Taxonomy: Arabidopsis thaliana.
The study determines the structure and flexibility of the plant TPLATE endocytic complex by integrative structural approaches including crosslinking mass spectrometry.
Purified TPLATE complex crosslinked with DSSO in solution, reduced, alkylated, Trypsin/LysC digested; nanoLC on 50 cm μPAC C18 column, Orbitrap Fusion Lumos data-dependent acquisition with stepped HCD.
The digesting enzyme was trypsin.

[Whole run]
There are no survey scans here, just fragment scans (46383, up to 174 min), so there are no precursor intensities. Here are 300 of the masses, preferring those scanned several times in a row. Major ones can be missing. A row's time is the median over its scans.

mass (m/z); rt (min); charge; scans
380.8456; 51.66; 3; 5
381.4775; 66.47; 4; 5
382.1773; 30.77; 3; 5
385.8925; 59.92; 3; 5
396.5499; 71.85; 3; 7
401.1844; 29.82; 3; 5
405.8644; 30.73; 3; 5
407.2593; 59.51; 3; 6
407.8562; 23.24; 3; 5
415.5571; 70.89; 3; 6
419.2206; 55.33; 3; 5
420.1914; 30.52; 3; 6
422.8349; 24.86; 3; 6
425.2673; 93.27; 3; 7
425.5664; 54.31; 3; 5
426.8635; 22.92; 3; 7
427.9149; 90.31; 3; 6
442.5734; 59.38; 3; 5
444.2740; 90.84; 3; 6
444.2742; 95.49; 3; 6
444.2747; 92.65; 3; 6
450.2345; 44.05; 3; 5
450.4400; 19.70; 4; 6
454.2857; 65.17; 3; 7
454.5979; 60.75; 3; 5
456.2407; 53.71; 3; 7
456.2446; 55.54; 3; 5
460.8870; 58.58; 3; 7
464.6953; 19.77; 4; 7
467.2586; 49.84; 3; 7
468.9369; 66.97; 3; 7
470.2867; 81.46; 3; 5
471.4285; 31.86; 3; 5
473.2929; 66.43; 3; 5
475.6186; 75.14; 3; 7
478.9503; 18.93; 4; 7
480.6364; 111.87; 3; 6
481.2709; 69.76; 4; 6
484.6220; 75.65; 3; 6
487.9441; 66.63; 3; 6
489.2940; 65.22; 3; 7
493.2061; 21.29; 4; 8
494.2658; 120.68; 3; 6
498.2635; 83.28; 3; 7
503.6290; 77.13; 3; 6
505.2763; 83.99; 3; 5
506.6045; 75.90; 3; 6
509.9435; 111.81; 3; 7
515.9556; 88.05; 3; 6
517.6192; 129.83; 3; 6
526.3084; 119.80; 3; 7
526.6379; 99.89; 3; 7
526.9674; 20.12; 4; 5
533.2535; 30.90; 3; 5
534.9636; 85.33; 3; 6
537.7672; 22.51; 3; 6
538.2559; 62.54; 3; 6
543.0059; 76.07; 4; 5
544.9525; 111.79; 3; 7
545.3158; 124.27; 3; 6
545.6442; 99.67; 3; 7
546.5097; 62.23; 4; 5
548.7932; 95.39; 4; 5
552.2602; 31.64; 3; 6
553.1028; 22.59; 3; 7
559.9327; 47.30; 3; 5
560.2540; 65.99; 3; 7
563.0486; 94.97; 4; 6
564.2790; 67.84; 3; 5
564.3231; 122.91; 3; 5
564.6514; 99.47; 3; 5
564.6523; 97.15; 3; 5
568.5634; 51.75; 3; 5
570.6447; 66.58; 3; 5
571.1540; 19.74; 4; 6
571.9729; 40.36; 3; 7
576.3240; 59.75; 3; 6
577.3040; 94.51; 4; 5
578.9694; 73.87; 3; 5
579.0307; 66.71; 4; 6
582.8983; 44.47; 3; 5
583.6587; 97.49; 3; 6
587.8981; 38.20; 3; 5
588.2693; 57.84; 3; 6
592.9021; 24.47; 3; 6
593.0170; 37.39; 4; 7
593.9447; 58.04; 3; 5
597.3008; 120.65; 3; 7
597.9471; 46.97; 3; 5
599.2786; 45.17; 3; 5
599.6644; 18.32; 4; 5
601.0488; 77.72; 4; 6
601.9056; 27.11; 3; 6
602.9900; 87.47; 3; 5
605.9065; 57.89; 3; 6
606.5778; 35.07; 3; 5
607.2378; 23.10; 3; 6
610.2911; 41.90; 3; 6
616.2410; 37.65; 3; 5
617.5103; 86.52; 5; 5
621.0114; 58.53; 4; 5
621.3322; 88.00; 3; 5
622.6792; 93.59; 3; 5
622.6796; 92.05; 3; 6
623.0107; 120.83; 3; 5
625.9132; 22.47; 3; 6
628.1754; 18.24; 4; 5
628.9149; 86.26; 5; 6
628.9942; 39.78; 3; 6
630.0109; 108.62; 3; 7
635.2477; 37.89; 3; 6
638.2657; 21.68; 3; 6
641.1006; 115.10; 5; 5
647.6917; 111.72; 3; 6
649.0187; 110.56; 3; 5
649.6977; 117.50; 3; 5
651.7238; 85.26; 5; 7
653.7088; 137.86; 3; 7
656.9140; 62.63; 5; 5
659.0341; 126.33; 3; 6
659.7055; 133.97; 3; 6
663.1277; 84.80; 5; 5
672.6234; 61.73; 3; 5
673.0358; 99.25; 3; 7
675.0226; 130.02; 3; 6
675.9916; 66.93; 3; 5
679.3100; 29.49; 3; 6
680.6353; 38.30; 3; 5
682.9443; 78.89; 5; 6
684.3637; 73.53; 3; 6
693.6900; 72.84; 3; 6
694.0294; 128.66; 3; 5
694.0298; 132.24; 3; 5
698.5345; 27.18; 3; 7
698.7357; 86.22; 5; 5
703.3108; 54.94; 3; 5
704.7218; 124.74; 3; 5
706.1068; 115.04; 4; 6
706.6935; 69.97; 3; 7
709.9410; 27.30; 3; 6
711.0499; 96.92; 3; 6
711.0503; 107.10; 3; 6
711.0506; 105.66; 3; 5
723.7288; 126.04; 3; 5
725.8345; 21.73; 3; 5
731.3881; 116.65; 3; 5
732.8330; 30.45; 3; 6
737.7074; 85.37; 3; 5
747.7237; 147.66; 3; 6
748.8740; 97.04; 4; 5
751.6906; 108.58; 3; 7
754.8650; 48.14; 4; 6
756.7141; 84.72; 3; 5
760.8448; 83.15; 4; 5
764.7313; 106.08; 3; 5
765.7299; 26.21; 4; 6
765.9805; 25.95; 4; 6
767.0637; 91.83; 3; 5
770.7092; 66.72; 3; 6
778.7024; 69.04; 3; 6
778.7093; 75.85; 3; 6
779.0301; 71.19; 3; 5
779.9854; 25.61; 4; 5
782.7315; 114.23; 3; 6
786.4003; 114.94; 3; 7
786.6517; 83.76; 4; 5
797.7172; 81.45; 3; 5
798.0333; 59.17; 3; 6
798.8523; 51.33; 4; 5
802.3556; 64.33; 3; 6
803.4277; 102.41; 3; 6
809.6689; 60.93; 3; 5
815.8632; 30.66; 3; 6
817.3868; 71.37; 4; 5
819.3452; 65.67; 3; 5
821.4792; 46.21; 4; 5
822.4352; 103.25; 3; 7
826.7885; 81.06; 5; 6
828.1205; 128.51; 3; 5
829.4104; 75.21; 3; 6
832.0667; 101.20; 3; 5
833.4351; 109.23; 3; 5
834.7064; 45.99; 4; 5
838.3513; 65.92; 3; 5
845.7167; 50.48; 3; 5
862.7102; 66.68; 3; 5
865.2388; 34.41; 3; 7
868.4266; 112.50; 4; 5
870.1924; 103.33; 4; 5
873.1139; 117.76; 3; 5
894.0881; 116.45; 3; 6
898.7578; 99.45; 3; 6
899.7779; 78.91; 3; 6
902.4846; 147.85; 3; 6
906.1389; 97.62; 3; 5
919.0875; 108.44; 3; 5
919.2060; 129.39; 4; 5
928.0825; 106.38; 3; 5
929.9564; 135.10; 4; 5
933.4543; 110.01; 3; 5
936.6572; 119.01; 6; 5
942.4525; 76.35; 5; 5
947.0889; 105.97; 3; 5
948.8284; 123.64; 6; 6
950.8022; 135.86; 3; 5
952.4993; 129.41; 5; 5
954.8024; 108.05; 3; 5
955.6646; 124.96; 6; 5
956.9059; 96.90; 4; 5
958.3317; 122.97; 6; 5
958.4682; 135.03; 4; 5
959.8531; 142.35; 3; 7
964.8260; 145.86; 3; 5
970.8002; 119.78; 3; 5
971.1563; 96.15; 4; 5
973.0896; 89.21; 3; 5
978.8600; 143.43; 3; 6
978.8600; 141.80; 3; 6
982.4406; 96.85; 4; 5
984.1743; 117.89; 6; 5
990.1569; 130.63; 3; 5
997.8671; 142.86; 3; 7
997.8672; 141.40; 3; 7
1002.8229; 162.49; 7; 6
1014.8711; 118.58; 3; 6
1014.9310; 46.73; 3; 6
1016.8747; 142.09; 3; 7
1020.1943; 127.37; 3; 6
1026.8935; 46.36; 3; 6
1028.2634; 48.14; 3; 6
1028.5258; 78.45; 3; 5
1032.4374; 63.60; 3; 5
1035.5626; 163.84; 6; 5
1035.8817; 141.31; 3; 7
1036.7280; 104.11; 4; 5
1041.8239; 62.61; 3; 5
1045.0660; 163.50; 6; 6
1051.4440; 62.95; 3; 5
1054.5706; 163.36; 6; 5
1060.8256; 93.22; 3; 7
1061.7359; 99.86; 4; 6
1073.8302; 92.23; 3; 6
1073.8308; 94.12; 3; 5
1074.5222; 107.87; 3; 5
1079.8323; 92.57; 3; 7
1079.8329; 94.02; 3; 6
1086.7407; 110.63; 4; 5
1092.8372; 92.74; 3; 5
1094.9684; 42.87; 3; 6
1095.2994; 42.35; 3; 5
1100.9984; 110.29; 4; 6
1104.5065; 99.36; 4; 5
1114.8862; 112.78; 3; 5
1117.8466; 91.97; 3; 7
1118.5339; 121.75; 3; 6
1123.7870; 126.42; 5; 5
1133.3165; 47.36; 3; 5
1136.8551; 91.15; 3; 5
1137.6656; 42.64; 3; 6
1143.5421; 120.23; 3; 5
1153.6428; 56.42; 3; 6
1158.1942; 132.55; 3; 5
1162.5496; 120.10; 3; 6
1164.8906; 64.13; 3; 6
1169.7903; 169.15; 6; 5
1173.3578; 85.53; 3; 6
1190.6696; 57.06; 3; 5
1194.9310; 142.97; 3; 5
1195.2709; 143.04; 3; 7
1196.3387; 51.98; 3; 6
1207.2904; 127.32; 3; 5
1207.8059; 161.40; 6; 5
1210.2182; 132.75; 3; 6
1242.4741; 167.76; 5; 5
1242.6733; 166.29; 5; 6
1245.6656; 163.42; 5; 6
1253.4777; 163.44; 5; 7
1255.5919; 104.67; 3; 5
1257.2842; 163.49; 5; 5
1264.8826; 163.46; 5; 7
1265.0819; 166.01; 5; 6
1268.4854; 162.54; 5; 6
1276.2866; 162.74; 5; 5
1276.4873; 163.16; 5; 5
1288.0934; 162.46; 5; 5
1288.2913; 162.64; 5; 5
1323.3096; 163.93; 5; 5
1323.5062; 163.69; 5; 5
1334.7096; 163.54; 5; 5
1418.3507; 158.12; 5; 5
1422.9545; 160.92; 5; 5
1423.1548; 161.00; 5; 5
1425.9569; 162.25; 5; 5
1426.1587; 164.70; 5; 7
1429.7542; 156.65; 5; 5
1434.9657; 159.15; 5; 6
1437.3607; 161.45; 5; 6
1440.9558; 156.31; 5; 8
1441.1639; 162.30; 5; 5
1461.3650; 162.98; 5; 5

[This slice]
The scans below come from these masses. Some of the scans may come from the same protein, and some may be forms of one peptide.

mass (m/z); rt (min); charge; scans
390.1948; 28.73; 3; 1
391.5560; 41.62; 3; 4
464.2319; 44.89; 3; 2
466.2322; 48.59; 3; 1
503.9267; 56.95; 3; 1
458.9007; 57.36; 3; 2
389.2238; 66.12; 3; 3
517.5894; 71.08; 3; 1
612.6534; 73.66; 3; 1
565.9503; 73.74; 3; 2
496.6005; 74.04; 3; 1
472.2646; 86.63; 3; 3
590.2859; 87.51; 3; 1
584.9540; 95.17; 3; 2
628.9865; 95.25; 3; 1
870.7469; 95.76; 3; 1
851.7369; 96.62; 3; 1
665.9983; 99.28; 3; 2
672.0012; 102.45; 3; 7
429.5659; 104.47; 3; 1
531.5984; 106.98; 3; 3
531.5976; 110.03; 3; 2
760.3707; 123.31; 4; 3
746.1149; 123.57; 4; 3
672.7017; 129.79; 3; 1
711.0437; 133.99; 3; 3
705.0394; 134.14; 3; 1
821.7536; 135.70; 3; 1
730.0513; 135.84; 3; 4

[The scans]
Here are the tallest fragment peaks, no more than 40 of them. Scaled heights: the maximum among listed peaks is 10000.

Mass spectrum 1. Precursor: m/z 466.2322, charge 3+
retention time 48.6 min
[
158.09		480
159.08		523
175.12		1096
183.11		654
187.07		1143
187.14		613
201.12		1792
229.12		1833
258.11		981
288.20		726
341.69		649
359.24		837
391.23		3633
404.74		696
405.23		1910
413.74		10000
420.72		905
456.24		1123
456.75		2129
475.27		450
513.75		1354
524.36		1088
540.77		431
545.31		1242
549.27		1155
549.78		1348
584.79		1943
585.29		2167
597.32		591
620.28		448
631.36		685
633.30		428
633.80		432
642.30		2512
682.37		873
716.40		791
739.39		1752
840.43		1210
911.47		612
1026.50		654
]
Likeliest peptide: IDAADATGHADIAR
Match probability: 0.99
Not ruled out: none
Interpreted peaks:
158.09 → y(1)-17
159.08 → int. TG
175.12 → y(1)
187.07 → int. DA
201.12 → a(2)
229.12 → b(2)
258.11 → int. DAA
341.69 → y(6)^2
359.24 → y(3)
420.72 → y(8)^2
456.24 → y(9)^2
513.75 → y(10)^2
545.31 → y(5)
549.27 → y(11)^2
549.78 → y(11)^2 13C
584.79 → y(12)^2
585.29 → y(12)^2 13C
633.30 → y(13)-18^2
633.80 → y(13)-18^2 13C
642.30 → y(13)^2
682.37 → y(6)
739.39 → y(7)
840.43 → y(8)
911.47 → y(9)
1026.50 → y(10)

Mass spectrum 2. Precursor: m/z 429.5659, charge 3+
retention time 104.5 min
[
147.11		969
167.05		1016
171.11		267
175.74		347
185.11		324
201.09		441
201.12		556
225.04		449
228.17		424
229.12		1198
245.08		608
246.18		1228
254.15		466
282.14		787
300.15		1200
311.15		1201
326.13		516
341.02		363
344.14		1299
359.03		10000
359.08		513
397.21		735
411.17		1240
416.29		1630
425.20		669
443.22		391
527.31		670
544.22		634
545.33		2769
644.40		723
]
Likeliest peptide: EDVVEAVEGIVK
Match probability: 0.99
Not ruled out: none
Interpreted peaks:
147.11 → y(1)
245.08 → b(2)
246.18 → y(2)
282.14 → int. VEA-18
300.15 → int. VEA
326.13 → b(3)-18
344.14 → b(3)
416.29 → y(4)
425.20 → b(4)-18
443.22 → b(4)
527.31 → y(5)-18
545.33 → y(5)
644.40 → y(6)

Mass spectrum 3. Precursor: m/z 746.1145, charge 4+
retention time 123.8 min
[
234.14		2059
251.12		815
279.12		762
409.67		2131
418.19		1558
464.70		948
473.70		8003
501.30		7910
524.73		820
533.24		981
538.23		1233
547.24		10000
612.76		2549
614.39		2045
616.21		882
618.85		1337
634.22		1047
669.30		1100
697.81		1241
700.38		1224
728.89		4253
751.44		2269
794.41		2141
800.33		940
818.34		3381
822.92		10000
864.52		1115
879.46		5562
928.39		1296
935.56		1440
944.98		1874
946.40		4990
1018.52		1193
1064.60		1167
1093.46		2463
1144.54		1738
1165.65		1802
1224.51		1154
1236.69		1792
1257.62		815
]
Likeliest peptide: EHHDDLAQFMLGMGYATEALHLPGISK
Match probability: 0.99
Not ruled out: none
Interpreted peaks:
234.14 → y(2)
251.12 → int. FM-28
279.12 → int. FM
409.67 → b(7)^2
464.70 → b(8)-18^2
473.70 → b(8)^2
501.30 → y(5)
538.23 → b(9)-18^2
547.24 → b(9)^2
612.76 → b(10)^2
614.39 → y(6)
616.21 → b(5)-18
618.85 → y(12)^2
634.22 → b(5)
669.30 → b(11)^2
697.81 → b(12)^2
700.38 → y(13)^2
728.89 → y(14)^2
751.44 → y(7)
794.41 → y(15)^2
800.33 → b(7)-18
818.34 → b(7)
822.92 → y(16)^2
864.52 → y(8)
879.46 → y(17)^2
928.39 → b(8)-18
935.56 → y(9)
944.98 → y(18)^2
946.40 → b(8)
1018.52 → y(19)^2
1064.60 → y(10)
1093.46 → b(9)
1165.65 → y(11)
1224.51 → b(10)
1236.69 → y(12)

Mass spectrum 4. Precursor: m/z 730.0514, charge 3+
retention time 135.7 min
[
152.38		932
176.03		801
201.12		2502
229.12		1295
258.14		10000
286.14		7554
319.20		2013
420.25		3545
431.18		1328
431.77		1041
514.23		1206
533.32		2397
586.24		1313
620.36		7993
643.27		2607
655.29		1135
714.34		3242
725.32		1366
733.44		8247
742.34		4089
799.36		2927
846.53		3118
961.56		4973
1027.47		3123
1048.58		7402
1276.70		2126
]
Likeliest peptide: [Carbamidomethyl]-DIGQDGVGLDLSDILSLTATK
Match probability: 0.40
Not ruled out: DIGQD[Carbamidomethyl]GVGLDLSDILSLTATK (confidence 0.30); other (confidence 0.30)
The site of the modification is ambiguous.
Interpreted peaks (best match):
201.12 → int. LS
229.12 → int. LD
258.14 → a(2)
286.14 → b(2)
319.20 → y(3)
420.25 → y(4)
431.18 → int. DLSD
533.32 → y(5)
586.24 → b(5)
620.36 → y(6)
643.27 → b(6)
714.34 → a(7)
733.44 → y(7)
742.34 → b(7)
799.36 → b(8)
846.53 → y(8)
961.56 → y(9)
1027.47 → b(10)
1048.58 → y(10)
1276.70 → y(12)

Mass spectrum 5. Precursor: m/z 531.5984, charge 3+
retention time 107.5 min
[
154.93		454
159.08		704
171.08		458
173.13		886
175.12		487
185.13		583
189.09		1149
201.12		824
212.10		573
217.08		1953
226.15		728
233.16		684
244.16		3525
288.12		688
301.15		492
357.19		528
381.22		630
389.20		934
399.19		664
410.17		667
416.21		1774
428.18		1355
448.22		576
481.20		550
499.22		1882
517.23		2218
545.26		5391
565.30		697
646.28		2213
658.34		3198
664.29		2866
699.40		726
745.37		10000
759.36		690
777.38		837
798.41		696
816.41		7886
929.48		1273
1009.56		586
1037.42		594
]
Likeliest peptide: TDAASAFLASLED[Carbamidomethyl]PK
Match probability: 0.75
Not ruled out: other (confidence 0.25)
Interpreted peaks:
159.08 → int. AS
173.13 → int. SL-28
189.09 → a(2)
201.12 → int. SL
217.08 → b(2)
226.15 → y(2)-18
244.16 → y(2)
288.12 → b(3)
399.19 → y(3)-17
416.21 → y(3)
428.18 → b(5)-18
499.22 → b(6)-18
517.23 → b(6)
545.26 → y(4)
565.30 → y(10)-18^2
646.28 → b(7)-18
658.34 → y(5)
664.29 → b(7)
745.37 → y(6)
759.36 → b(8)-18
777.38 → b(8)
798.41 → y(7)-18
816.41 → y(7)
929.48 → y(8)

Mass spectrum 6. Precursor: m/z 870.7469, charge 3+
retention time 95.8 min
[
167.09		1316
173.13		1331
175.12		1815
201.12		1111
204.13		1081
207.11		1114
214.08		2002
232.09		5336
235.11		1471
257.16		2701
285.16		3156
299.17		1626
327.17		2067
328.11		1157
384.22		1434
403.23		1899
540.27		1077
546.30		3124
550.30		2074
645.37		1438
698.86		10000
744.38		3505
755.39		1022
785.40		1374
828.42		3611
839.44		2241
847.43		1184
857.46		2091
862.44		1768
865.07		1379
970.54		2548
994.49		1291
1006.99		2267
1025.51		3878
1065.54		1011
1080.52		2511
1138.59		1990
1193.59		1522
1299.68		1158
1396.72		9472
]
Likeliest peptide: YASEFGNWSTSELLGEH[Carbamidomethyl]VGGSAVR
Match probability: 0.40
Not ruled out: other (confidence 0.60)
Interpreted peaks:
175.12 → y(1)
207.11 → a(2)
235.11 → b(2)
257.16 → y(2)-17
546.30 → y(6)
645.37 → y(7)
828.42 → y(16)^2
839.44 → y(8)
865.07 → p-17^3
1006.99 → y(19)^2
1025.51 → y(10)
1080.52 → y(20)^2
1138.59 → y(11)

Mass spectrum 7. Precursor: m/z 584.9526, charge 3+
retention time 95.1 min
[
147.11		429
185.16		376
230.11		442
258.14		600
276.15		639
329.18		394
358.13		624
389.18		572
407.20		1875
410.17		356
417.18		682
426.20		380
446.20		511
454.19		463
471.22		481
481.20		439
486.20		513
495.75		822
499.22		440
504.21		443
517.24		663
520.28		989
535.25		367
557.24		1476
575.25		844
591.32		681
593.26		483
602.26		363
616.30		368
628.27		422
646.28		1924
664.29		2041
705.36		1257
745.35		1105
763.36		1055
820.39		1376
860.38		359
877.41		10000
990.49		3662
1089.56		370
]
Likeliest peptide: ESAFSAAVLGDNALMEK
Match probability: 0.99
Not ruled out: none
Interpreted peaks:
147.11 → y(1)
230.11 → int. SAA
258.14 → y(2)-18
276.15 → y(2)
329.18 → int. SAAV
358.13 → int. GDNA
389.18 → y(3)-18
407.20 → y(3)
417.18 → b(4)-18
495.75 → y(9)^2
504.21 → b(5)-18
520.28 → y(4)
575.25 → b(6)-18
591.32 → y(5)
593.26 → b(6)
646.28 → b(7)-18
664.29 → b(7)
705.36 → y(6)
745.35 → b(8)-18
763.36 → b(8)
820.39 → y(7)
860.38 → y(8)-17
877.41 → y(8)
990.49 → y(9)
1089.56 → y(10)

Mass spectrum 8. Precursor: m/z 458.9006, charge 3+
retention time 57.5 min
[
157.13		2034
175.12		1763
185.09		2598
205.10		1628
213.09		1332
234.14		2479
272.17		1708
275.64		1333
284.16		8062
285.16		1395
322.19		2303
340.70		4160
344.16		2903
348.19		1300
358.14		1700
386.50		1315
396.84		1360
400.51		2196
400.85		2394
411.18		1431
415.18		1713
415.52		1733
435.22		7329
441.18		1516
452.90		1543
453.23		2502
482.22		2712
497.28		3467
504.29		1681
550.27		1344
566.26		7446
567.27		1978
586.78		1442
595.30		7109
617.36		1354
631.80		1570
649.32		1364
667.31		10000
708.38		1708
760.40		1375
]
Likeliest peptide: ALHC[Carbamidomethyl]LLTMSNSK
Match probability: 0.99
Not ruled out: none
Interpreted peaks:
157.13 → a(2)
234.14 → y(2)
322.19 → b(3)
348.19 → y(3)
411.18 → int. LHC[Carbamidomethyl]
435.22 → y(4)
452.90 → p-18^3
453.23 → p-17^3
482.22 → b(4)
566.26 → y(5)
586.78 → y(10)-18^2
595.30 → b(5)
667.31 → y(6)
708.38 → b(6)

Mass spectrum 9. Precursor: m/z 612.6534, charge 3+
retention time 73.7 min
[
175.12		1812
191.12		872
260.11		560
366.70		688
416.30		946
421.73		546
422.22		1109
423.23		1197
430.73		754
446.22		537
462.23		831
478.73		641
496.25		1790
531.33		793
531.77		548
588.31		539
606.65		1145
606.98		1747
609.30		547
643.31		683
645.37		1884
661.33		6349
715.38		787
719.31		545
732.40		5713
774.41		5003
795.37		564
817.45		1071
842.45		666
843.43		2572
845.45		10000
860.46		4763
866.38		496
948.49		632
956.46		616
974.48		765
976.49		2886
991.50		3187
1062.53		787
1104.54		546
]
Likeliest peptide: RLEFDLAMQSNDLKR
Match probability: 0.99
Not ruled out: none
Interpreted peaks:
175.12 → y(1)
191.12 → b(3)-18^2
260.11 → int. MQ
366.70 → y(6)^2
416.30 → y(3)
421.73 → y(7)-18^2
422.22 → y(7)-17^2
423.23 → b(7)^2
430.73 → y(7)^2
496.25 → y(8)^2
531.33 → y(4)
531.77 → y(9)^2
588.31 → y(10)^2
606.65 → p-18^3
606.98 → p-17^3
645.37 → y(5)
661.33 → b(5)
715.38 → y(6)-17
732.40 → y(6)
774.41 → b(6)
817.45 → a(7)
842.45 → y(7)-18
843.43 → y(7)-17
845.45 → b(7)
860.46 → y(7)
948.49 → a(8)
976.49 → b(8)
991.50 → y(8)
1062.53 → y(9)
1104.54 → b(9)

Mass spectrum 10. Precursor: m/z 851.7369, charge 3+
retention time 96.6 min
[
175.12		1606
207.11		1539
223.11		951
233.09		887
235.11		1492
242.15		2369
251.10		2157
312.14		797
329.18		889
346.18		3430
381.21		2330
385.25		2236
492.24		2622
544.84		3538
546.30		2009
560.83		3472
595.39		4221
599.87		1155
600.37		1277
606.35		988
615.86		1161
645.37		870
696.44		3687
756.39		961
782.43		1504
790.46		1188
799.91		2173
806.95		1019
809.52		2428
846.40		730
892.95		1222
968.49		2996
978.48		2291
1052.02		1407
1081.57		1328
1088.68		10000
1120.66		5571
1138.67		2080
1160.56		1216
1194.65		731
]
Likeliest peptide: YASEFGNWSTSELLGEHVGGSAVR
Match probability: 0.99
Not ruled out: none
Interpreted peaks:
175.12 → y(1)
207.11 → a(2)
235.11 → b(2)
546.30 → y(6)
645.37 → y(7)
756.39 → y(15)^2
782.43 → y(8)
799.91 → y(16)^2
892.95 → y(17)^2
968.49 → y(10)
978.48 → y(19)^2
1052.02 → y(20)^2
1081.57 → y(11)
1194.65 → y(12)

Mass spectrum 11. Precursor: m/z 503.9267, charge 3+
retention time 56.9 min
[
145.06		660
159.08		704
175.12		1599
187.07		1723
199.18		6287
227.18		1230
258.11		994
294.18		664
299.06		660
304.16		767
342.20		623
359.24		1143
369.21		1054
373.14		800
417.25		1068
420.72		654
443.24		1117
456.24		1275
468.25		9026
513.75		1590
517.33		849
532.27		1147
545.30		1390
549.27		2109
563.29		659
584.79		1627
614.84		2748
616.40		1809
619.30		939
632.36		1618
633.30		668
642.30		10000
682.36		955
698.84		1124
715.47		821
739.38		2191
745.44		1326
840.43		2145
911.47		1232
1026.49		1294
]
Against scan 1, this peptide measures about 113.08 Da heavier. Shared peaks include scan 1's y(8)^2, y(9), y(9)^2, y(10), y(10)^2, y(11)^2, y(12)^2 and y(13)^2. Moved by the same mass: that scan's b(2) to 342.20 (b(3) here).
Likeliest peptide: LIDAADATGHADIAR
Match probability: 0.99
Not ruled out: none
Interpreted peaks:
159.08 → int. TG
175.12 → y(1)
187.07 → int. DA
199.18 → a(2)
227.18 → b(2)
258.11 → int. DAA
342.20 → b(3)
359.24 → y(3)
373.14 → int. DAAD
420.72 → y(8)^2
456.24 → y(9)^2
513.75 → y(10)^2
545.30 → y(5)
549.27 → y(11)^2
584.79 → y(12)^2
633.30 → y(13)-18^2
642.30 → y(13)^2
682.36 → y(6)
698.84 → y(14)^2
739.38 → y(7)
840.43 → y(8)
911.47 → y(9)
1026.49 → y(10)

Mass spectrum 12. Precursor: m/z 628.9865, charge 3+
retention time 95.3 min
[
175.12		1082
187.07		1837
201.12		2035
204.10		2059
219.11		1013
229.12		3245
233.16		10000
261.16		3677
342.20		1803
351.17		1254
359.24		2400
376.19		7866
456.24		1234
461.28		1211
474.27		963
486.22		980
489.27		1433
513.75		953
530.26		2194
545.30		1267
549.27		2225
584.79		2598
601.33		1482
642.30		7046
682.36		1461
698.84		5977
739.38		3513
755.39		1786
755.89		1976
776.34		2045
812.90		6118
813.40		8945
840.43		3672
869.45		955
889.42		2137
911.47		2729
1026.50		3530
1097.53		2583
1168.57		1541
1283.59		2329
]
Against scan 11, the neutral mass is about 375.18 Da heavier. Shared peaks include scan 11's y(9), y(9)^2, y(10), y(10)^2, y(11)^2, y(12)^2, y(13)^2 and y(14)^2.
Likeliest peptide: FLDLIDAADATGHADIAR
Match probability: 0.99
Not ruled out: none
Interpreted peaks:
175.12 → y(1)
187.07 → int. DA
201.12 → int. LD-28
229.12 → int. LD
233.16 → a(2)
261.16 → b(2)
342.20 → int. LDL
359.24 → y(3)
376.19 → b(3)
456.24 → y(9)^2
461.28 → a(4)
474.27 → y(4)
489.27 → b(4)
513.75 → y(10)^2
545.30 → y(5)
549.27 → y(11)^2
584.79 → y(12)^2
642.30 → y(13)^2
682.36 → y(6)
698.84 → y(14)^2
739.38 → y(7)
755.39 → y(15)^2
755.89 → y(15)^2 13C
812.90 → y(16)^2
813.40 → y(16)^2 13C
840.43 → y(8)
869.45 → y(17)^2
911.47 → y(9)
1026.50 → y(10)
1097.53 → y(11)
1168.57 → y(12)
1283.59 → y(13)

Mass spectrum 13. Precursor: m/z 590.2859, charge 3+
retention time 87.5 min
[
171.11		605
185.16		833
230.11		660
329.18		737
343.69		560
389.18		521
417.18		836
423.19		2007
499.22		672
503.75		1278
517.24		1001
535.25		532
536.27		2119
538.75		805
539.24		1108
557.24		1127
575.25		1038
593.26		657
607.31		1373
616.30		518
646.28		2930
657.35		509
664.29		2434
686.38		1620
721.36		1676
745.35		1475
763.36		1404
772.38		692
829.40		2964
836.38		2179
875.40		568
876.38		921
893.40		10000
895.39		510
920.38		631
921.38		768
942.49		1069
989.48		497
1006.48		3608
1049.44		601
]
Relative to scan 7, the neutral mass is about 16.00 Da heavier. Shared peaks include that scan's b(6), b(7) and b(8). Shifted by that mass: scan 7's y(3) to 423.19, y(4) to 536.27, y(5) to 607.31, y(6) to 721.36, y(7) to 836.38.
Likeliest peptide: ESAFSAAVLGDNALM[Oxidation]EK
Match probability: 0.99
Not ruled out: none
Interpreted peaks:
171.11 → int. AV
230.11 → int. SAA
329.18 → int. SAAV
417.18 → b(4)-18
423.19 → y(3)
503.75 → y(9)^2
536.27 → y(4)
575.25 → b(6)-18
593.26 → b(6)
607.31 → y(5)
646.28 → b(7)-18
657.35 → y(6)-64
664.29 → b(7)
721.36 → y(6)
745.35 → b(8)-18
763.36 → b(8)
772.38 → y(7)-64
829.40 → y(8)-64
836.38 → y(7)
875.40 → y(8)-18
876.38 → y(8)-17
893.40 → y(8)
942.49 → y(9)-64
1006.48 → y(9)

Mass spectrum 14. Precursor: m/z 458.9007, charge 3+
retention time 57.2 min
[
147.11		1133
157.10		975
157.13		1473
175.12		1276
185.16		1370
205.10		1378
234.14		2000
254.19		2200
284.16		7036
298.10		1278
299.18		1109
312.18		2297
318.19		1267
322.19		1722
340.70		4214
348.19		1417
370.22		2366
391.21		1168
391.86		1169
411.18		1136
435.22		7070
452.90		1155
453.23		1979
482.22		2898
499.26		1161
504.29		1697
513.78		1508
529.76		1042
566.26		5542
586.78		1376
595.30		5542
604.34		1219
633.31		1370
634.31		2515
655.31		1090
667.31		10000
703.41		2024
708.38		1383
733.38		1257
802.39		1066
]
Same precursor as scan 8 and at about the same time. Recurring here: scan 8's b(4), b(5), b(6), y(2), y(3), y(4), y(5) and y(6).
Likeliest peptide: ALHC[Carbamidomethyl]LLTMSNSK
Match probability: 0.99
Not ruled out: none
Interpreted peaks:
147.11 → y(1)
157.13 → a(2)
234.14 → y(2)
298.10 → int. HC[Carbamidomethyl]
322.19 → b(3)
348.19 → y(3)
411.18 → int. LHC[Carbamidomethyl]
435.22 → y(4)
452.90 → p-18^3
482.22 → b(4)
566.26 → y(5)
586.78 → y(10)-18^2
595.30 → b(5)
667.31 → y(6)
708.38 → b(6)

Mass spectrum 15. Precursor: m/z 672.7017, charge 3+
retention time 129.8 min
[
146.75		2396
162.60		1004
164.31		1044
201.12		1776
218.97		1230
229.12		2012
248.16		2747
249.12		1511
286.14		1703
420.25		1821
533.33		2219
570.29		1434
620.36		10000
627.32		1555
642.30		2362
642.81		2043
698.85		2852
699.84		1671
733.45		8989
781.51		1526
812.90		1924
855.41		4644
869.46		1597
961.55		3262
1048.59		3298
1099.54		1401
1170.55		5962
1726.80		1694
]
Likeliest peptide: IGQDGVGLDLSDILSLTATK
Match probability: 0.99
Not ruled out: none
Interpreted peaks:
201.12 → int. LS
229.12 → int. LD
248.16 → y(2)
420.25 → y(4)
533.33 → y(5)
570.29 → b(6)
620.36 → y(6)
627.32 → b(7)
733.45 → y(7)
855.41 → b(9)
961.55 → y(9)
1048.59 → y(10)
1170.55 → b(12)

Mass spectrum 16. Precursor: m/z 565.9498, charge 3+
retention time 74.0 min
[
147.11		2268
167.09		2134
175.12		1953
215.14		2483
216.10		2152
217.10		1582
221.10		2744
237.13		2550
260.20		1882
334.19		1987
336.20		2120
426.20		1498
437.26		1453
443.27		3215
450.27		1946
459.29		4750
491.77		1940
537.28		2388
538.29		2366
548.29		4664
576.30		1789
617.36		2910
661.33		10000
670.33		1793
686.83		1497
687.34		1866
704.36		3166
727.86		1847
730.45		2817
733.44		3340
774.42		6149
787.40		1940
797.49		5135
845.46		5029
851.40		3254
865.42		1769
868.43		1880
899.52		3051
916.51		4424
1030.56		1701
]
Relative to scan 9, the neutral mass is about 140.11 Da lighter. Shared peaks include that scan's b(5), b(6) and b(7). Shifted by that mass, divided by the ion's charge: that scan's y(8) to 851.40 (y(7) here), y(8)^2 to 426.20 (y(7)^2 here).
Likeliest peptide: RLEFDLAM[Oxidation]QSNDLK
Match probability: 0.99
Not ruled out: none
Interpreted peaks:
147.11 → y(1)
260.20 → y(2)
426.20 → y(7)^2
576.30 → y(5)
661.33 → b(5)
687.34 → y(6)-17
704.36 → y(6)
774.42 → b(6)
787.40 → y(7)-64
845.46 → b(7)
851.40 → y(7)

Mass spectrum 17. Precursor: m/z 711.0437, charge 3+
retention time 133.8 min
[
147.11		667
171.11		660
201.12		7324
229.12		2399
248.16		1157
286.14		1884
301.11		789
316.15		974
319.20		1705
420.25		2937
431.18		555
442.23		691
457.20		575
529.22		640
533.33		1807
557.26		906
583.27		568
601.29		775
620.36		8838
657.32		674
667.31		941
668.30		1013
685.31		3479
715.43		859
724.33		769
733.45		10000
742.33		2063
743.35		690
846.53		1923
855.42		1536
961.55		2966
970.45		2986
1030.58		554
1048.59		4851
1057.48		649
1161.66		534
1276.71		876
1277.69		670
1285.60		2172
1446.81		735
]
Against scan 15, the neutral mass is about 115.03 Da heavier. Shared peaks include that scan's y(2), y(4), y(5), y(6), y(7), y(9) and y(10). Shifted by that mass: scan 15's b(6) to 685.31 (b(7) here), b(7) to 742.33 (b(8) here), b(9) to 970.45 (b(10) here), b(12) to 1285.60 (b(13) here).
Likeliest peptide: DIGQDGVGLDLSDILSLTATK
Match probability: 0.99
Not ruled out: none
Interpreted peaks:
147.11 → y(1)
171.11 → int. IG
201.12 → a(2)
229.12 → b(2)
248.16 → y(2)
286.14 → b(3)
301.11 → int. GQD
316.15 → int. DLS
319.20 → y(3)
420.25 → y(4)
431.18 → int. DLSD
529.22 → b(5)
533.33 → y(5)
620.36 → y(6)
657.32 → a(7)
667.31 → b(7)-18
685.31 → b(7)
715.43 → y(7)-18
724.33 → b(8)-18
733.45 → y(7)
742.33 → b(8)
846.53 → y(8)
855.42 → b(9)
961.55 → y(9)
970.45 → b(10)
1030.58 → y(10)-18
1048.59 → y(10)
1161.66 → y(11)
1276.71 → y(12)
1285.60 → b(13)
1446.81 → y(14)

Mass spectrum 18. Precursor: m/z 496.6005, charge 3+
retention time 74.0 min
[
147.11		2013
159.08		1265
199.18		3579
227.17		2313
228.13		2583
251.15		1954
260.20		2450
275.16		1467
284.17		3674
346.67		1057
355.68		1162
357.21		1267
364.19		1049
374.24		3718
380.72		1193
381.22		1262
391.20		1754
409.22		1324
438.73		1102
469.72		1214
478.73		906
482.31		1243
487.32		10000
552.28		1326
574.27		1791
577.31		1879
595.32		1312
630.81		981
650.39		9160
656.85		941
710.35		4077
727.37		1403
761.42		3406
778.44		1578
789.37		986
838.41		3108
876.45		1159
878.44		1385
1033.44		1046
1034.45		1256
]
Likeliest peptide: GTLHSVDQYLNIK
Match probability: 0.99
Not ruled out: none
Interpreted peaks:
147.11 → y(1)
159.08 → b(2)
228.13 → int. LN
251.15 → int. LH
260.20 → y(2)
346.67 → b(7)-18^2
355.68 → b(7)^2
357.21 → y(3)-17
374.24 → y(3)
391.20 → int. YLN
409.22 → b(4)
438.73 → y(7)-17^2
487.32 → y(4)
577.31 → b(6)-18
595.32 → b(6)
650.39 → y(5)
656.85 → y(11)-17^2
710.35 → b(7)
761.42 → y(6)-17
778.44 → y(6)
838.41 → b(8)
876.45 → y(7)-17

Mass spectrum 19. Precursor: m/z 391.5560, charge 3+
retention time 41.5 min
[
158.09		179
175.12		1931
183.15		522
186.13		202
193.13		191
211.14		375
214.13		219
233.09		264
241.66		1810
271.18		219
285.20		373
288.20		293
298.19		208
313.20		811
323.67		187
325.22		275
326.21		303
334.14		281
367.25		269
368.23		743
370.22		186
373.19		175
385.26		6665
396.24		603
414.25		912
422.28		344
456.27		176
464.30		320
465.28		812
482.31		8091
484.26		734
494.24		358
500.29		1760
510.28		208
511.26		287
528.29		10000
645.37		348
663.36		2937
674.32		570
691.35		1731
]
Likeliest peptide: [Carbamidomethyl]-RVTNYPPIR
Match probability: 0.90
Not ruled out: none
Interpreted peaks:
158.09 → y(1)-17
175.12 → y(1)
183.15 → int. PI-28
186.13 → a(1)
193.13 → y(3)^2
211.14 → int. PI
214.13 → b(1)
241.66 → y(4)^2
271.18 → y(2)-17
285.20 → a(2)
288.20 → y(2)
313.20 → b(2)
367.25 → y(3)-18
368.23 → y(3)-17
385.26 → y(3)
396.24 → b(3)-18
414.25 → b(3)
464.30 → y(4)-18
465.28 → y(4)-17
482.31 → y(4)
500.29 → a(4)
510.28 → b(4)-18
511.26 → b(4)-17
528.29 → b(4)
645.37 → y(5)
663.36 → a(5)
674.32 → b(5)-17
691.35 → b(5)

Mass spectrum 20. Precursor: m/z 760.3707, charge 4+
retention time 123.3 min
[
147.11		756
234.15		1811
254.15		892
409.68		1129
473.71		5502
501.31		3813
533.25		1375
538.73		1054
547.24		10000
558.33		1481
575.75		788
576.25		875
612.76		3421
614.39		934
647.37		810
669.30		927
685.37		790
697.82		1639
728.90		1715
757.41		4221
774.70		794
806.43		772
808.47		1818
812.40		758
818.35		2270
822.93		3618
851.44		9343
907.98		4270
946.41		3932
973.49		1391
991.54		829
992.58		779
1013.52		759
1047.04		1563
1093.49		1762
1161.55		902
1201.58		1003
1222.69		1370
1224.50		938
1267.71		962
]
Compared with scan 3, the neutral mass is about 57.02 Da heavier. Recurring here: scan 3's b(9), b(9)^2, b(10)^2, b(11)^2, b(12)^2, y(2), y(5) and y(6). Shifted by that mass, divided by the ion's charge: that scan's y(7) to 808.47, y(9) to 992.58, y(11) to 1222.69, y(12)^2 to 647.37, y(13)^2 to 728.90.
Likeliest peptide: EHHDDLAQFMLGMGYATEALH[Carbamidomethyl]LPGISK
Match probability: 0.90
Not ruled out: none
Interpreted peaks:
147.11 → y(1)
234.15 → y(2)
409.68 → b(7)^2
473.71 → b(8)^2
501.31 → y(5)
538.73 → b(9)-17^2
547.24 → b(9)^2
612.76 → b(10)^2
614.39 → y(6)
647.37 → y(12)^2
669.30 → b(11)^2
697.82 → b(12)^2
728.90 → y(13)^2
757.41 → y(14)^2
808.47 → y(7)
818.35 → b(7)
822.93 → y(15)^2
851.44 → y(16)^2
907.98 → y(17)^2
946.41 → b(8)
973.49 → y(18)^2
992.58 → y(9)
1047.04 → y(19)^2
1093.49 → b(9)
1222.69 → y(11)

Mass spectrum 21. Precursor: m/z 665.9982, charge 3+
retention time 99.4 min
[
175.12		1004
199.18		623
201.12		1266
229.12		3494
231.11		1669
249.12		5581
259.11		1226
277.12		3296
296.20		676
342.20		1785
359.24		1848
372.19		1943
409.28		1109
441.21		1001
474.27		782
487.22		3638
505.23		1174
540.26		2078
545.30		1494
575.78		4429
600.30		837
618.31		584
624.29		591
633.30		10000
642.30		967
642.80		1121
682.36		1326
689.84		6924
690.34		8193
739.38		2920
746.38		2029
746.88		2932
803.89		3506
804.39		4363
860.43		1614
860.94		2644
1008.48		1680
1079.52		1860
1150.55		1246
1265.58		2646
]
Compared with scan 12, this peptide measures about 111.04 Da heavier. Recurring here: scan 12's y(1), y(3), y(4), y(5), y(6) and y(7).
Likeliest peptide: EFLDLIDAAD[Dehydrated]ATGHADIAR
Match probability: 0.70
Not ruled out: EFLDLIDAADAT[Dehydrated]GHADIAR (confidence 0.20)
The site of the modification is ambiguous.
Interpreted peaks (best match):
175.12 → y(1)
201.12 → int. LD-28
229.12 → int. LD
249.12 → a(2)
259.11 → b(2)-18
277.12 → b(2)
342.20 → int. LDL
359.24 → y(3)
372.19 → b(3)-18
474.27 → y(4)
487.22 → b(4)-18
540.26 → y(11)^2
545.30 → y(5)
575.78 → y(12)^2
600.30 → b(5)-18
618.31 → b(5)
624.29 → y(13)-18^2
633.30 → y(13)^2
682.36 → y(6)
689.84 → y(14)^2
690.34 → y(14)^2 13C
739.38 → y(7)
746.38 → y(15)^2
746.88 → y(15)^2 13C
803.89 → y(16)^2
804.39 → y(16)^2 13C
860.43 → y(17)^2
860.94 → y(17)^2 13C
1008.48 → y(10)
1079.52 → y(11)
1150.55 → y(12)
1265.58 → y(13)

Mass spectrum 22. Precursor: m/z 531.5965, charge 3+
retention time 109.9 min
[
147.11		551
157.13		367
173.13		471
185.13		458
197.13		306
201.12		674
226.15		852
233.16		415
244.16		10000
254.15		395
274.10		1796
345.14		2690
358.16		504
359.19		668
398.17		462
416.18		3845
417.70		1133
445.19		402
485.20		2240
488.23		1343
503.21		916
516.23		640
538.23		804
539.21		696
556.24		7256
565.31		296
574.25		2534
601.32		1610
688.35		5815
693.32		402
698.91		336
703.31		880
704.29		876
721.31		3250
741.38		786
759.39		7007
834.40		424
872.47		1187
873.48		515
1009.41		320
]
Likeliest peptide: [Carbamidomethyl]-TDAASAFLASLEDPK
Match probability: 0.65
Not ruled out: TD[Carbamidomethyl]AASAFLASLEDPK (confidence 0.10); other (confidence 0.25)
The site of the modification is ambiguous.
Interpreted peaks (best match):
147.11 → y(1)
157.13 → int. LA-28
173.13 → int. SL-28
185.13 → int. LA
201.12 → int. SL
226.15 → y(2)-18
244.16 → y(2)
274.10 → b(2)
345.14 → b(3)
358.16 → int. LED
359.19 → y(3)
398.17 → b(4)-18
416.18 → b(4)
445.19 → int. SLED
485.20 → b(5)-18
488.23 → y(4)
503.21 → b(5)
556.24 → b(6)-18
574.25 → b(6)
601.32 → y(5)
688.35 → y(6)
693.32 → a(7)
703.31 → b(7)-18
721.31 → b(7)
741.38 → y(7)-18
759.39 → y(7)
834.40 → b(8)
872.47 → y(8)

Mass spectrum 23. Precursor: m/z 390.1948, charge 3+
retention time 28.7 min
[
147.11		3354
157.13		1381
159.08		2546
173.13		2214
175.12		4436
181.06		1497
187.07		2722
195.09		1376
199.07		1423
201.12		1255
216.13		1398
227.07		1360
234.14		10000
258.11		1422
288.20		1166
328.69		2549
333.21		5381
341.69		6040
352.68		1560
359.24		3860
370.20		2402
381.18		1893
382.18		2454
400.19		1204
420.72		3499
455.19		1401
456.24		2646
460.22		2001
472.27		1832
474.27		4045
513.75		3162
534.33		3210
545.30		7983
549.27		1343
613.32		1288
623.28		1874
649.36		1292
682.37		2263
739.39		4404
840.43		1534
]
Compared with scan 1, this peptide measures about 228.11 Da lighter. The peaks in common include scan 1's y(6), y(6)^2, y(7), y(8), y(8)^2, y(9)^2, y(10)^2 and y(11)^2.
Likeliest peptide: AADATGHADIAR
Match probability: 0.98
Not ruled out: none
Interpreted peaks:
159.08 → int. TG
175.12 → y(1)
187.07 → int. AD
195.09 → int. GH
258.11 → b(3)
341.69 → y(6)^2
359.24 → y(3)
370.20 → y(7)^2
420.72 → y(8)^2
456.24 → y(9)^2
474.27 → y(4)
513.75 → y(10)^2
545.30 → y(5)
549.27 → y(11)^2
682.37 → y(6)
739.39 → y(7)
840.43 → y(8)

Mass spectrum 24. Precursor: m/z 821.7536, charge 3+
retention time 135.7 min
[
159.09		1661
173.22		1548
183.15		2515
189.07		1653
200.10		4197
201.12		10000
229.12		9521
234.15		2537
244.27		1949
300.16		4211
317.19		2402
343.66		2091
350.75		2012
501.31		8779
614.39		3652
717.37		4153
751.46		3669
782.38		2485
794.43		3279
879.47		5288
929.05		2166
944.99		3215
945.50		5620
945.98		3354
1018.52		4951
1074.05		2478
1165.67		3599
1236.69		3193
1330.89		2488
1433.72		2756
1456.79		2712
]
Compared with scan 3, this peptide measures about 518.19 Da lighter. Recurring here: that scan's y(6), y(7), y(11), y(12), y(15)^2, y(17)^2, y(18)^2 and y(19)^2. Moved by the same mass: scan 3's b(7) to 300.16 (b(3) here).
Likeliest peptide: DLAQFMLGMGYATEALHLPGISK
Match probability: 0.99
Not ruled out: none
Interpreted peaks:
189.07 → int. GM
200.10 → int. AQ
201.12 → a(2)
229.12 → b(2)
234.15 → y(2)
300.16 → b(3)
501.31 → y(5)
614.39 → y(6)
751.46 → y(7)
794.43 → y(15)^2
879.47 → y(17)^2
944.99 → y(18)^2
1018.52 → y(19)^2
1074.05 → y(20)-17^2
1165.67 → y(11)
1236.69 → y(12)
1456.79 → y(14)

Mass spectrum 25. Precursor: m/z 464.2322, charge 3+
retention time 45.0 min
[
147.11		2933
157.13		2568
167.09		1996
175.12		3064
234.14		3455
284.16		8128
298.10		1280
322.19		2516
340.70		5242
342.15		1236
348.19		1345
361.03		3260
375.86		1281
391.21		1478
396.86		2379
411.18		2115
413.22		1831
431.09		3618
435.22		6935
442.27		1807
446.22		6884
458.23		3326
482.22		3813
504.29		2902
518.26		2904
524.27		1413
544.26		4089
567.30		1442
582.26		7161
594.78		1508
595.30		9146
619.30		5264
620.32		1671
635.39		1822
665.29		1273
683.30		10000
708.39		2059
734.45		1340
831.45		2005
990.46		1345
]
Relative to scan 14, this peptide measures about 15.99 Da heavier. Shared peaks include that scan's b(3), b(4), b(5), b(6), y(1), y(2), y(3) and y(4). Shifted by that mass: scan 14's y(5) to 582.26, y(6) to 683.30.
Likeliest peptide: ALHC[Carbamidomethyl]LLTM[Oxidation]SNSK
Match probability: 0.99
Not ruled out: none
Interpreted peaks:
147.11 → y(1)
157.13 → a(2)
234.14 → y(2)
298.10 → int. HC[Carbamidomethyl]
322.19 → b(3)
342.15 → y(6)^2
348.19 → y(3)
435.22 → y(4)
458.23 → p-18^3
482.22 → b(4)
518.26 → y(5)-64
524.27 → int. LHC[Carbamidomethyl]L
582.26 → y(5)
594.78 → y(10)-18^2
595.30 → b(5)
619.30 → y(6)-64
665.29 → y(6)-18
683.30 → y(6)
708.39 → b(6)

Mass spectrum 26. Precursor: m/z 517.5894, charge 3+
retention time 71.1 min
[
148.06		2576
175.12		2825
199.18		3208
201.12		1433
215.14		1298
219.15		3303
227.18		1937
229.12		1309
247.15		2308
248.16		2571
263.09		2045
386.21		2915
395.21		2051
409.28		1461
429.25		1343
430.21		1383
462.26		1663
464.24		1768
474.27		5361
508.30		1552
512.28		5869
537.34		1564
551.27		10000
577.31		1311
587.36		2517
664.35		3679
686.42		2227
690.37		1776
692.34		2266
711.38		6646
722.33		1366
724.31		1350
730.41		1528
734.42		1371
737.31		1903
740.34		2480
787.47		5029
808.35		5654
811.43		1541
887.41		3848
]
Likeliest peptide: ELHSLC[Carbamidomethyl]FISTDTK
Match probability: 0.90
Not ruled out: none
Interpreted peaks:
215.14 → a(2)
248.16 → y(2)
464.24 → y(4)
551.27 → y(5)
664.35 → y(6)
722.33 → b(6)-18
740.34 → b(6)
811.43 → y(7)
887.41 → b(7)

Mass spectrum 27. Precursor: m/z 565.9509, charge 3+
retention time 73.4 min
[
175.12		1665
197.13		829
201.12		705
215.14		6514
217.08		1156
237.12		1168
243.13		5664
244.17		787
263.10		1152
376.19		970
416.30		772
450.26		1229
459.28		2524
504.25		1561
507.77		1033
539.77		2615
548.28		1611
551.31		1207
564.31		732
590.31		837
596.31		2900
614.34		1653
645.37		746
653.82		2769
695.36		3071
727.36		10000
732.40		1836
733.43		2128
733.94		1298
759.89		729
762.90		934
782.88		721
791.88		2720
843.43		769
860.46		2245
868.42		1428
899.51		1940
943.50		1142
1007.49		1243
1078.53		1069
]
Against scan 9, this peptide measures about 140.11 Da lighter. Recurring here: that scan's y(1), y(3), y(5), y(6) and y(7).
Likeliest peptide: LEFDLAM[Oxidation]QSNDLKR
Match probability: 0.99
Not ruled out: none
Interpreted peaks:
175.12 → y(1)
215.14 → a(2)
243.13 → b(2)
263.10 → int. FD
376.19 → int. FDL
416.30 → y(3)
504.25 → y(8)^2
507.77 → y(9)-64^2
539.77 → y(9)^2
564.31 → y(10)-64^2
596.31 → y(10)^2
645.37 → y(5)
653.82 → y(11)^2
695.36 → y(12)-64^2
727.36 → y(12)^2
732.40 → y(6)
782.88 → y(13)-18^2
791.88 → y(13)^2
843.43 → y(7)-17
860.46 → y(7)
943.50 → y(8)-64
1007.49 → y(8)
1078.53 → y(9)

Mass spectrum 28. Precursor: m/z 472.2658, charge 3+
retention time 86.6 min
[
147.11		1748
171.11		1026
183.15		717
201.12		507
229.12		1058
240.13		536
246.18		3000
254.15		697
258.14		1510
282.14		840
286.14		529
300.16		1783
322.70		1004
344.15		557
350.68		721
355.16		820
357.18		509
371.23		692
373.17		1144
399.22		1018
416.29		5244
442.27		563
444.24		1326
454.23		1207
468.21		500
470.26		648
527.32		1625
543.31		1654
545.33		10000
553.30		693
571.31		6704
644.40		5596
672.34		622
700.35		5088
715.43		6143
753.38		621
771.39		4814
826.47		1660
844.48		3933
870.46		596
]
Compared with scan 2, the neutral mass is about 128.10 Da heavier. Recurring here: that scan's y(1), y(2), y(4), y(5) and y(6). Shifted by that mass: that scan's b(2) to 373.17 (b(3) here), b(4) to 571.31 (b(5) here).
Likeliest peptide: KEDVVEAVEGIVK
Match probability: 0.99
Not ruled out: none
Interpreted peaks:
147.11 → y(1)
171.11 → int. AV
201.12 → int. VE-28
229.12 → int. VE
240.13 → b(2)-18
246.18 → y(2)
258.14 → b(2)
282.14 → int. VEA-18
286.14 → int. VEG
300.16 → int. VEA
322.70 → y(6)^2
344.15 → int. EDV
350.68 → b(6)^2
355.16 → b(3)-18
357.18 → int. AVEG
373.17 → b(3)
399.22 → int. VVEA
416.29 → y(4)
454.23 → b(4)-18
527.32 → y(5)-18
543.31 → a(5)
545.33 → y(5)
553.30 → b(5)-18
571.31 → b(5)
644.40 → y(6)
700.35 → b(6)
715.43 → y(7)
753.38 → b(7)-18
771.39 → b(7)
826.47 → y(8)-18
844.48 → y(8)
870.46 → b(8)

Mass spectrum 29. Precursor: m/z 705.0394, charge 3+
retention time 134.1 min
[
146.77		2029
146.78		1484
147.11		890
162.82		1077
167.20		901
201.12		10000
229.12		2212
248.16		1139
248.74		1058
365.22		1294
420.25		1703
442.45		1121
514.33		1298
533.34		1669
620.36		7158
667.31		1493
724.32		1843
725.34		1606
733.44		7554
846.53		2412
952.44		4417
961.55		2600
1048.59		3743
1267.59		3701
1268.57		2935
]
Against scan 17, this peptide measures about 18.01 Da lighter. Recurring here: scan 17's y(2), y(4), y(5), y(6), y(7), y(8), y(9) and y(10). Moved by the same mass: that scan's b(7) to 667.31, b(8) to 724.32, b(10) to 952.44, b(13) to 1267.59.
Likeliest peptide: DIGQD[Dehydrated]GVGLDLSDILSLTATK
Match probability: 0.65
Not ruled out: DIGQDGVGLD[Dehydrated]LSDILSLTATK (confidence 0.10); other (confidence 0.25)
The site of the modification is ambiguous.
Interpreted peaks (best match):
147.11 → y(1)
201.12 → a(2)
229.12 → b(2)
248.16 → y(2)
420.25 → y(4)
533.34 → y(5)
620.36 → y(6)
667.31 → b(7)
724.32 → b(8)
733.44 → y(7)
846.53 → y(8)
952.44 → b(10)
961.55 → y(9)
1048.59 → y(10)
1267.59 → b(13)

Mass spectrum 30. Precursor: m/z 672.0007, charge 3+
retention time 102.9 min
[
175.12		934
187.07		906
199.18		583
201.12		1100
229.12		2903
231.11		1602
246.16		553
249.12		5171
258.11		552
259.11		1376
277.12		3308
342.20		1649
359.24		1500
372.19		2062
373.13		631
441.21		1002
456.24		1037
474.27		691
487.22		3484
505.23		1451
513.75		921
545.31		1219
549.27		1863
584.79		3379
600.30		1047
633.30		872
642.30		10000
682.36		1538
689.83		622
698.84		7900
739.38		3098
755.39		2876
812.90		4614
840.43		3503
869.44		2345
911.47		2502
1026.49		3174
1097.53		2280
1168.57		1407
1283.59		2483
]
Against scan 12, this peptide measures about 129.04 Da heavier. Shared peaks include scan 12's y(12), y(12)^2, y(13), y(13)^2, y(14)^2, y(15)^2, y(16)^2 and y(17)^2. Shifted by that mass: scan 12's b(3) to 505.23 (b(4) here).
Likeliest peptide: EFLDLIDAADATGHADIAR
Match probability: 0.99
Not ruled out: none
Interpreted peaks:
175.12 → y(1)
187.07 → int. DA
201.12 → int. LD-28
229.12 → int. LD
246.16 → y(2)
249.12 → a(2)
258.11 → int. DAA
259.11 → b(2)-18
277.12 → b(2)
342.20 → int. LDL
359.24 → y(3)
372.19 → b(3)-18
373.13 → int. DAAD
456.24 → y(9)^2
474.27 → y(4)
487.22 → b(4)-18
505.23 → b(4)
513.75 → y(10)^2
545.31 → y(5)
549.27 → y(11)^2
584.79 → y(12)^2
600.30 → b(5)-18
633.30 → y(13)-18^2
642.30 → y(13)^2
682.36 → y(6)
689.83 → y(14)-18^2
698.84 → y(14)^2
739.38 → y(7)
755.39 → y(15)^2
812.90 → y(16)^2
840.43 → y(8)
869.44 → y(17)^2
911.47 → y(9)
1026.49 → y(10)
1097.53 → y(11)
1168.57 → y(12)
1283.59 → y(13)

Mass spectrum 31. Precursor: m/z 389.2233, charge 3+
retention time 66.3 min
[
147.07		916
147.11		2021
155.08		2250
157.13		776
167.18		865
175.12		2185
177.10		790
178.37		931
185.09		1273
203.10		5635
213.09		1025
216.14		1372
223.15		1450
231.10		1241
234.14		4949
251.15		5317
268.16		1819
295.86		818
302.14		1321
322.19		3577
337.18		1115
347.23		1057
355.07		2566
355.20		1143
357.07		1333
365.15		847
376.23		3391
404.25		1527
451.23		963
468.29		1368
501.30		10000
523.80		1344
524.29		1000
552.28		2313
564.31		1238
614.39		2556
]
Relative to scan 24, this peptide measures about 1297.59 Da lighter. The peaks in common include scan 24's y(2), y(5) and y(6).
Likeliest peptide: TEALHLPGISK
Match probability: 0.99
Not ruled out: none
Interpreted peaks:
147.11 → y(1)
155.08 → int. PG
203.10 → a(2)
213.09 → b(2)-18
216.14 → y(2)-18
231.10 → b(2)
234.14 → y(2)
251.15 → y(5)^2
268.16 → int. LPG
302.14 → b(3)
322.19 → int. ALH
347.23 → y(3)
355.20 → int. PGIS
376.23 → y(7)^2
404.25 → y(4)
451.23 → int. EALH
468.29 → y(9)^2
501.30 → y(5)
523.80 → y(10)-18^2
524.29 → y(10)-17^2
552.28 → b(5)
614.39 → y(6)

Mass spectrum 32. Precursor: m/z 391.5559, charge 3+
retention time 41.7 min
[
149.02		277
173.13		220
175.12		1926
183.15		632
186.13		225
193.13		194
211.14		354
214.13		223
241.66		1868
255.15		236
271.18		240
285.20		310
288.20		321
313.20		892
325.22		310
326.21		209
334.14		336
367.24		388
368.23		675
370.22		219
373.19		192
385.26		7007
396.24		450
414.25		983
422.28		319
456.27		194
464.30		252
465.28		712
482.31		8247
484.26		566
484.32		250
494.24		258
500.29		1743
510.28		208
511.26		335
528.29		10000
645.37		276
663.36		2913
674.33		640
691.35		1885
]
Same precursor as scan 19 and at about the same time. The peaks in common include scan 19's b(5), y(1), y(2), y(3), y(3)^2, y(4), y(4)^2 and y(5).
Likeliest peptide: [Carbamidomethyl]-RVTNYPPIR
Match probability: 0.90
Not ruled out: none
Interpreted peaks:
175.12 → y(1)
183.15 → int. PI-28
186.13 → a(1)
193.13 → y(3)^2
211.14 → int. PI
214.13 → b(1)
241.66 → y(4)^2
271.18 → y(2)-17
285.20 → a(2)
288.20 → y(2)
313.20 → b(2)
367.24 → y(3)-18
368.23 → y(3)-17
385.26 → y(3)
396.24 → b(3)-18
414.25 → b(3)
464.30 → y(4)-18
465.28 → y(4)-17
482.31 → y(4)
500.29 → a(4)
510.28 → b(4)-18
511.26 → b(4)-17
528.29 → b(4)
645.37 → y(5)
663.36 → a(5)
674.33 → b(5)-17
691.35 → b(5)

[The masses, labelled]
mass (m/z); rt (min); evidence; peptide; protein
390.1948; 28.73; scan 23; AADATGHADIAR; TWD40-2
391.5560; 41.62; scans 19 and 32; [Carbamidomethyl]-RVTNYPPIR; TWD40-2
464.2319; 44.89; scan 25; ALHC[Carbamidomethyl]LLTM[Oxidation]SNSK; TWD40-2
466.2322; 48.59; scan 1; IDAADATGHADIAR; TWD40-2
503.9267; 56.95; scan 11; LIDAADATGHADIAR; TWD40-2
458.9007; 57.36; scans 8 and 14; ALHC[Carbamidomethyl]LLTMSNSK; TWD40-2
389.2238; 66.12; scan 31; TEALHLPGISK; TWD40-2
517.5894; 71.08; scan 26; ELHSLC[Carbamidomethyl]FISTDTK; hypothetical protein (A0A7G2F0P1)
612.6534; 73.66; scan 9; RLEFDLAMQSNDLKR; TWD40-2
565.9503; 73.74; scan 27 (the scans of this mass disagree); LEFDLAM[Oxidation]QSNDLKR; TWD40-2
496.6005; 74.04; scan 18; GTLHSVDQYLNIK; LSM2
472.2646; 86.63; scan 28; KEDVVEAVEGIVK; TWD40-2
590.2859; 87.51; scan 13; ESAFSAAVLGDNALM[Oxidation]EK; TWD40-2
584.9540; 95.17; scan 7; ESAFSAAVLGDNALMEK; TWD40-2
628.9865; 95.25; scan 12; FLDLIDAADATGHADIAR; TWD40-2
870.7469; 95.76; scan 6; YASEFGNWSTSELLGEH[Carbamidomethyl]VGGSAVR (only a guess); hypothetical protein (A0A7G2F0P1), if the peptide is right
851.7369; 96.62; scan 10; YASEFGNWSTSELLGEHVGGSAVR; hypothetical protein (A0A7G2F0P1)
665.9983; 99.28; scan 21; EFLDLIDAAD[Dehydrated]ATGHADIAR (site uncertain); TWD40-2
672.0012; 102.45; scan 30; EFLDLIDAADATGHADIAR; TWD40-2
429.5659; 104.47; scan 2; EDVVEAVEGIVK; TWD40-2
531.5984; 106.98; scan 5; TDAASAFLASLED[Carbamidomethyl]PK (uncertain); TWD40-2, if the peptide is right
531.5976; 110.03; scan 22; [Carbamidomethyl]-TDAASAFLASLEDPK (uncertain); TWD40-2, if the peptide is right
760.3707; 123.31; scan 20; EHHDDLAQFMLGMGYATEALH[Carbamidomethyl]LPGISK; TWD40-2
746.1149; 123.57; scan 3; EHHDDLAQFMLGMGYATEALHLPGISK; TWD40-2
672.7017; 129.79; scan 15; IGQDGVGLDLSDILSLTATK; TWD40-2
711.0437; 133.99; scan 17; DIGQDGVGLDLSDILSLTATK; TWD40-2
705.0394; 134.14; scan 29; DIGQD[Dehydrated]GVGLDLSDILSLTATK (uncertain); TWD40-2, if the peptide is right
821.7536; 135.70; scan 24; DLAQFMLGMGYATEALHLPGISK; TWD40-2
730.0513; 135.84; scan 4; [Carbamidomethyl]-DIGQDGVGLDLSDILSLTATK (only a guess); TWD40-2, if the peptide is right

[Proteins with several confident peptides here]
- Scans 1, 2, 3, 7, 8, 9, 11, 12, 13, 14, 15, 16, 17, 19, 20, 21, 23, 24, 25, 27, 28, 30, 31 and 32: 18 peptides of Transducin/WD40 repeat-like superfamily protein (TWD40-2, F4KIH8). These scans cover residues 923-1010, 1014-1032, 1084-1100 and 1358-1366 of its 1377 residues. Scans 4, 5, 22 and 29 may belong here too.
- Scans 10 and 26: 2 peptides of hypothetical protein (AT9943_LOCUS14584, A0A7G2F0P1). These scans cover residues 1395-1407 and 1438-1461 of its 1947 residues. Scan 6 may belong here too.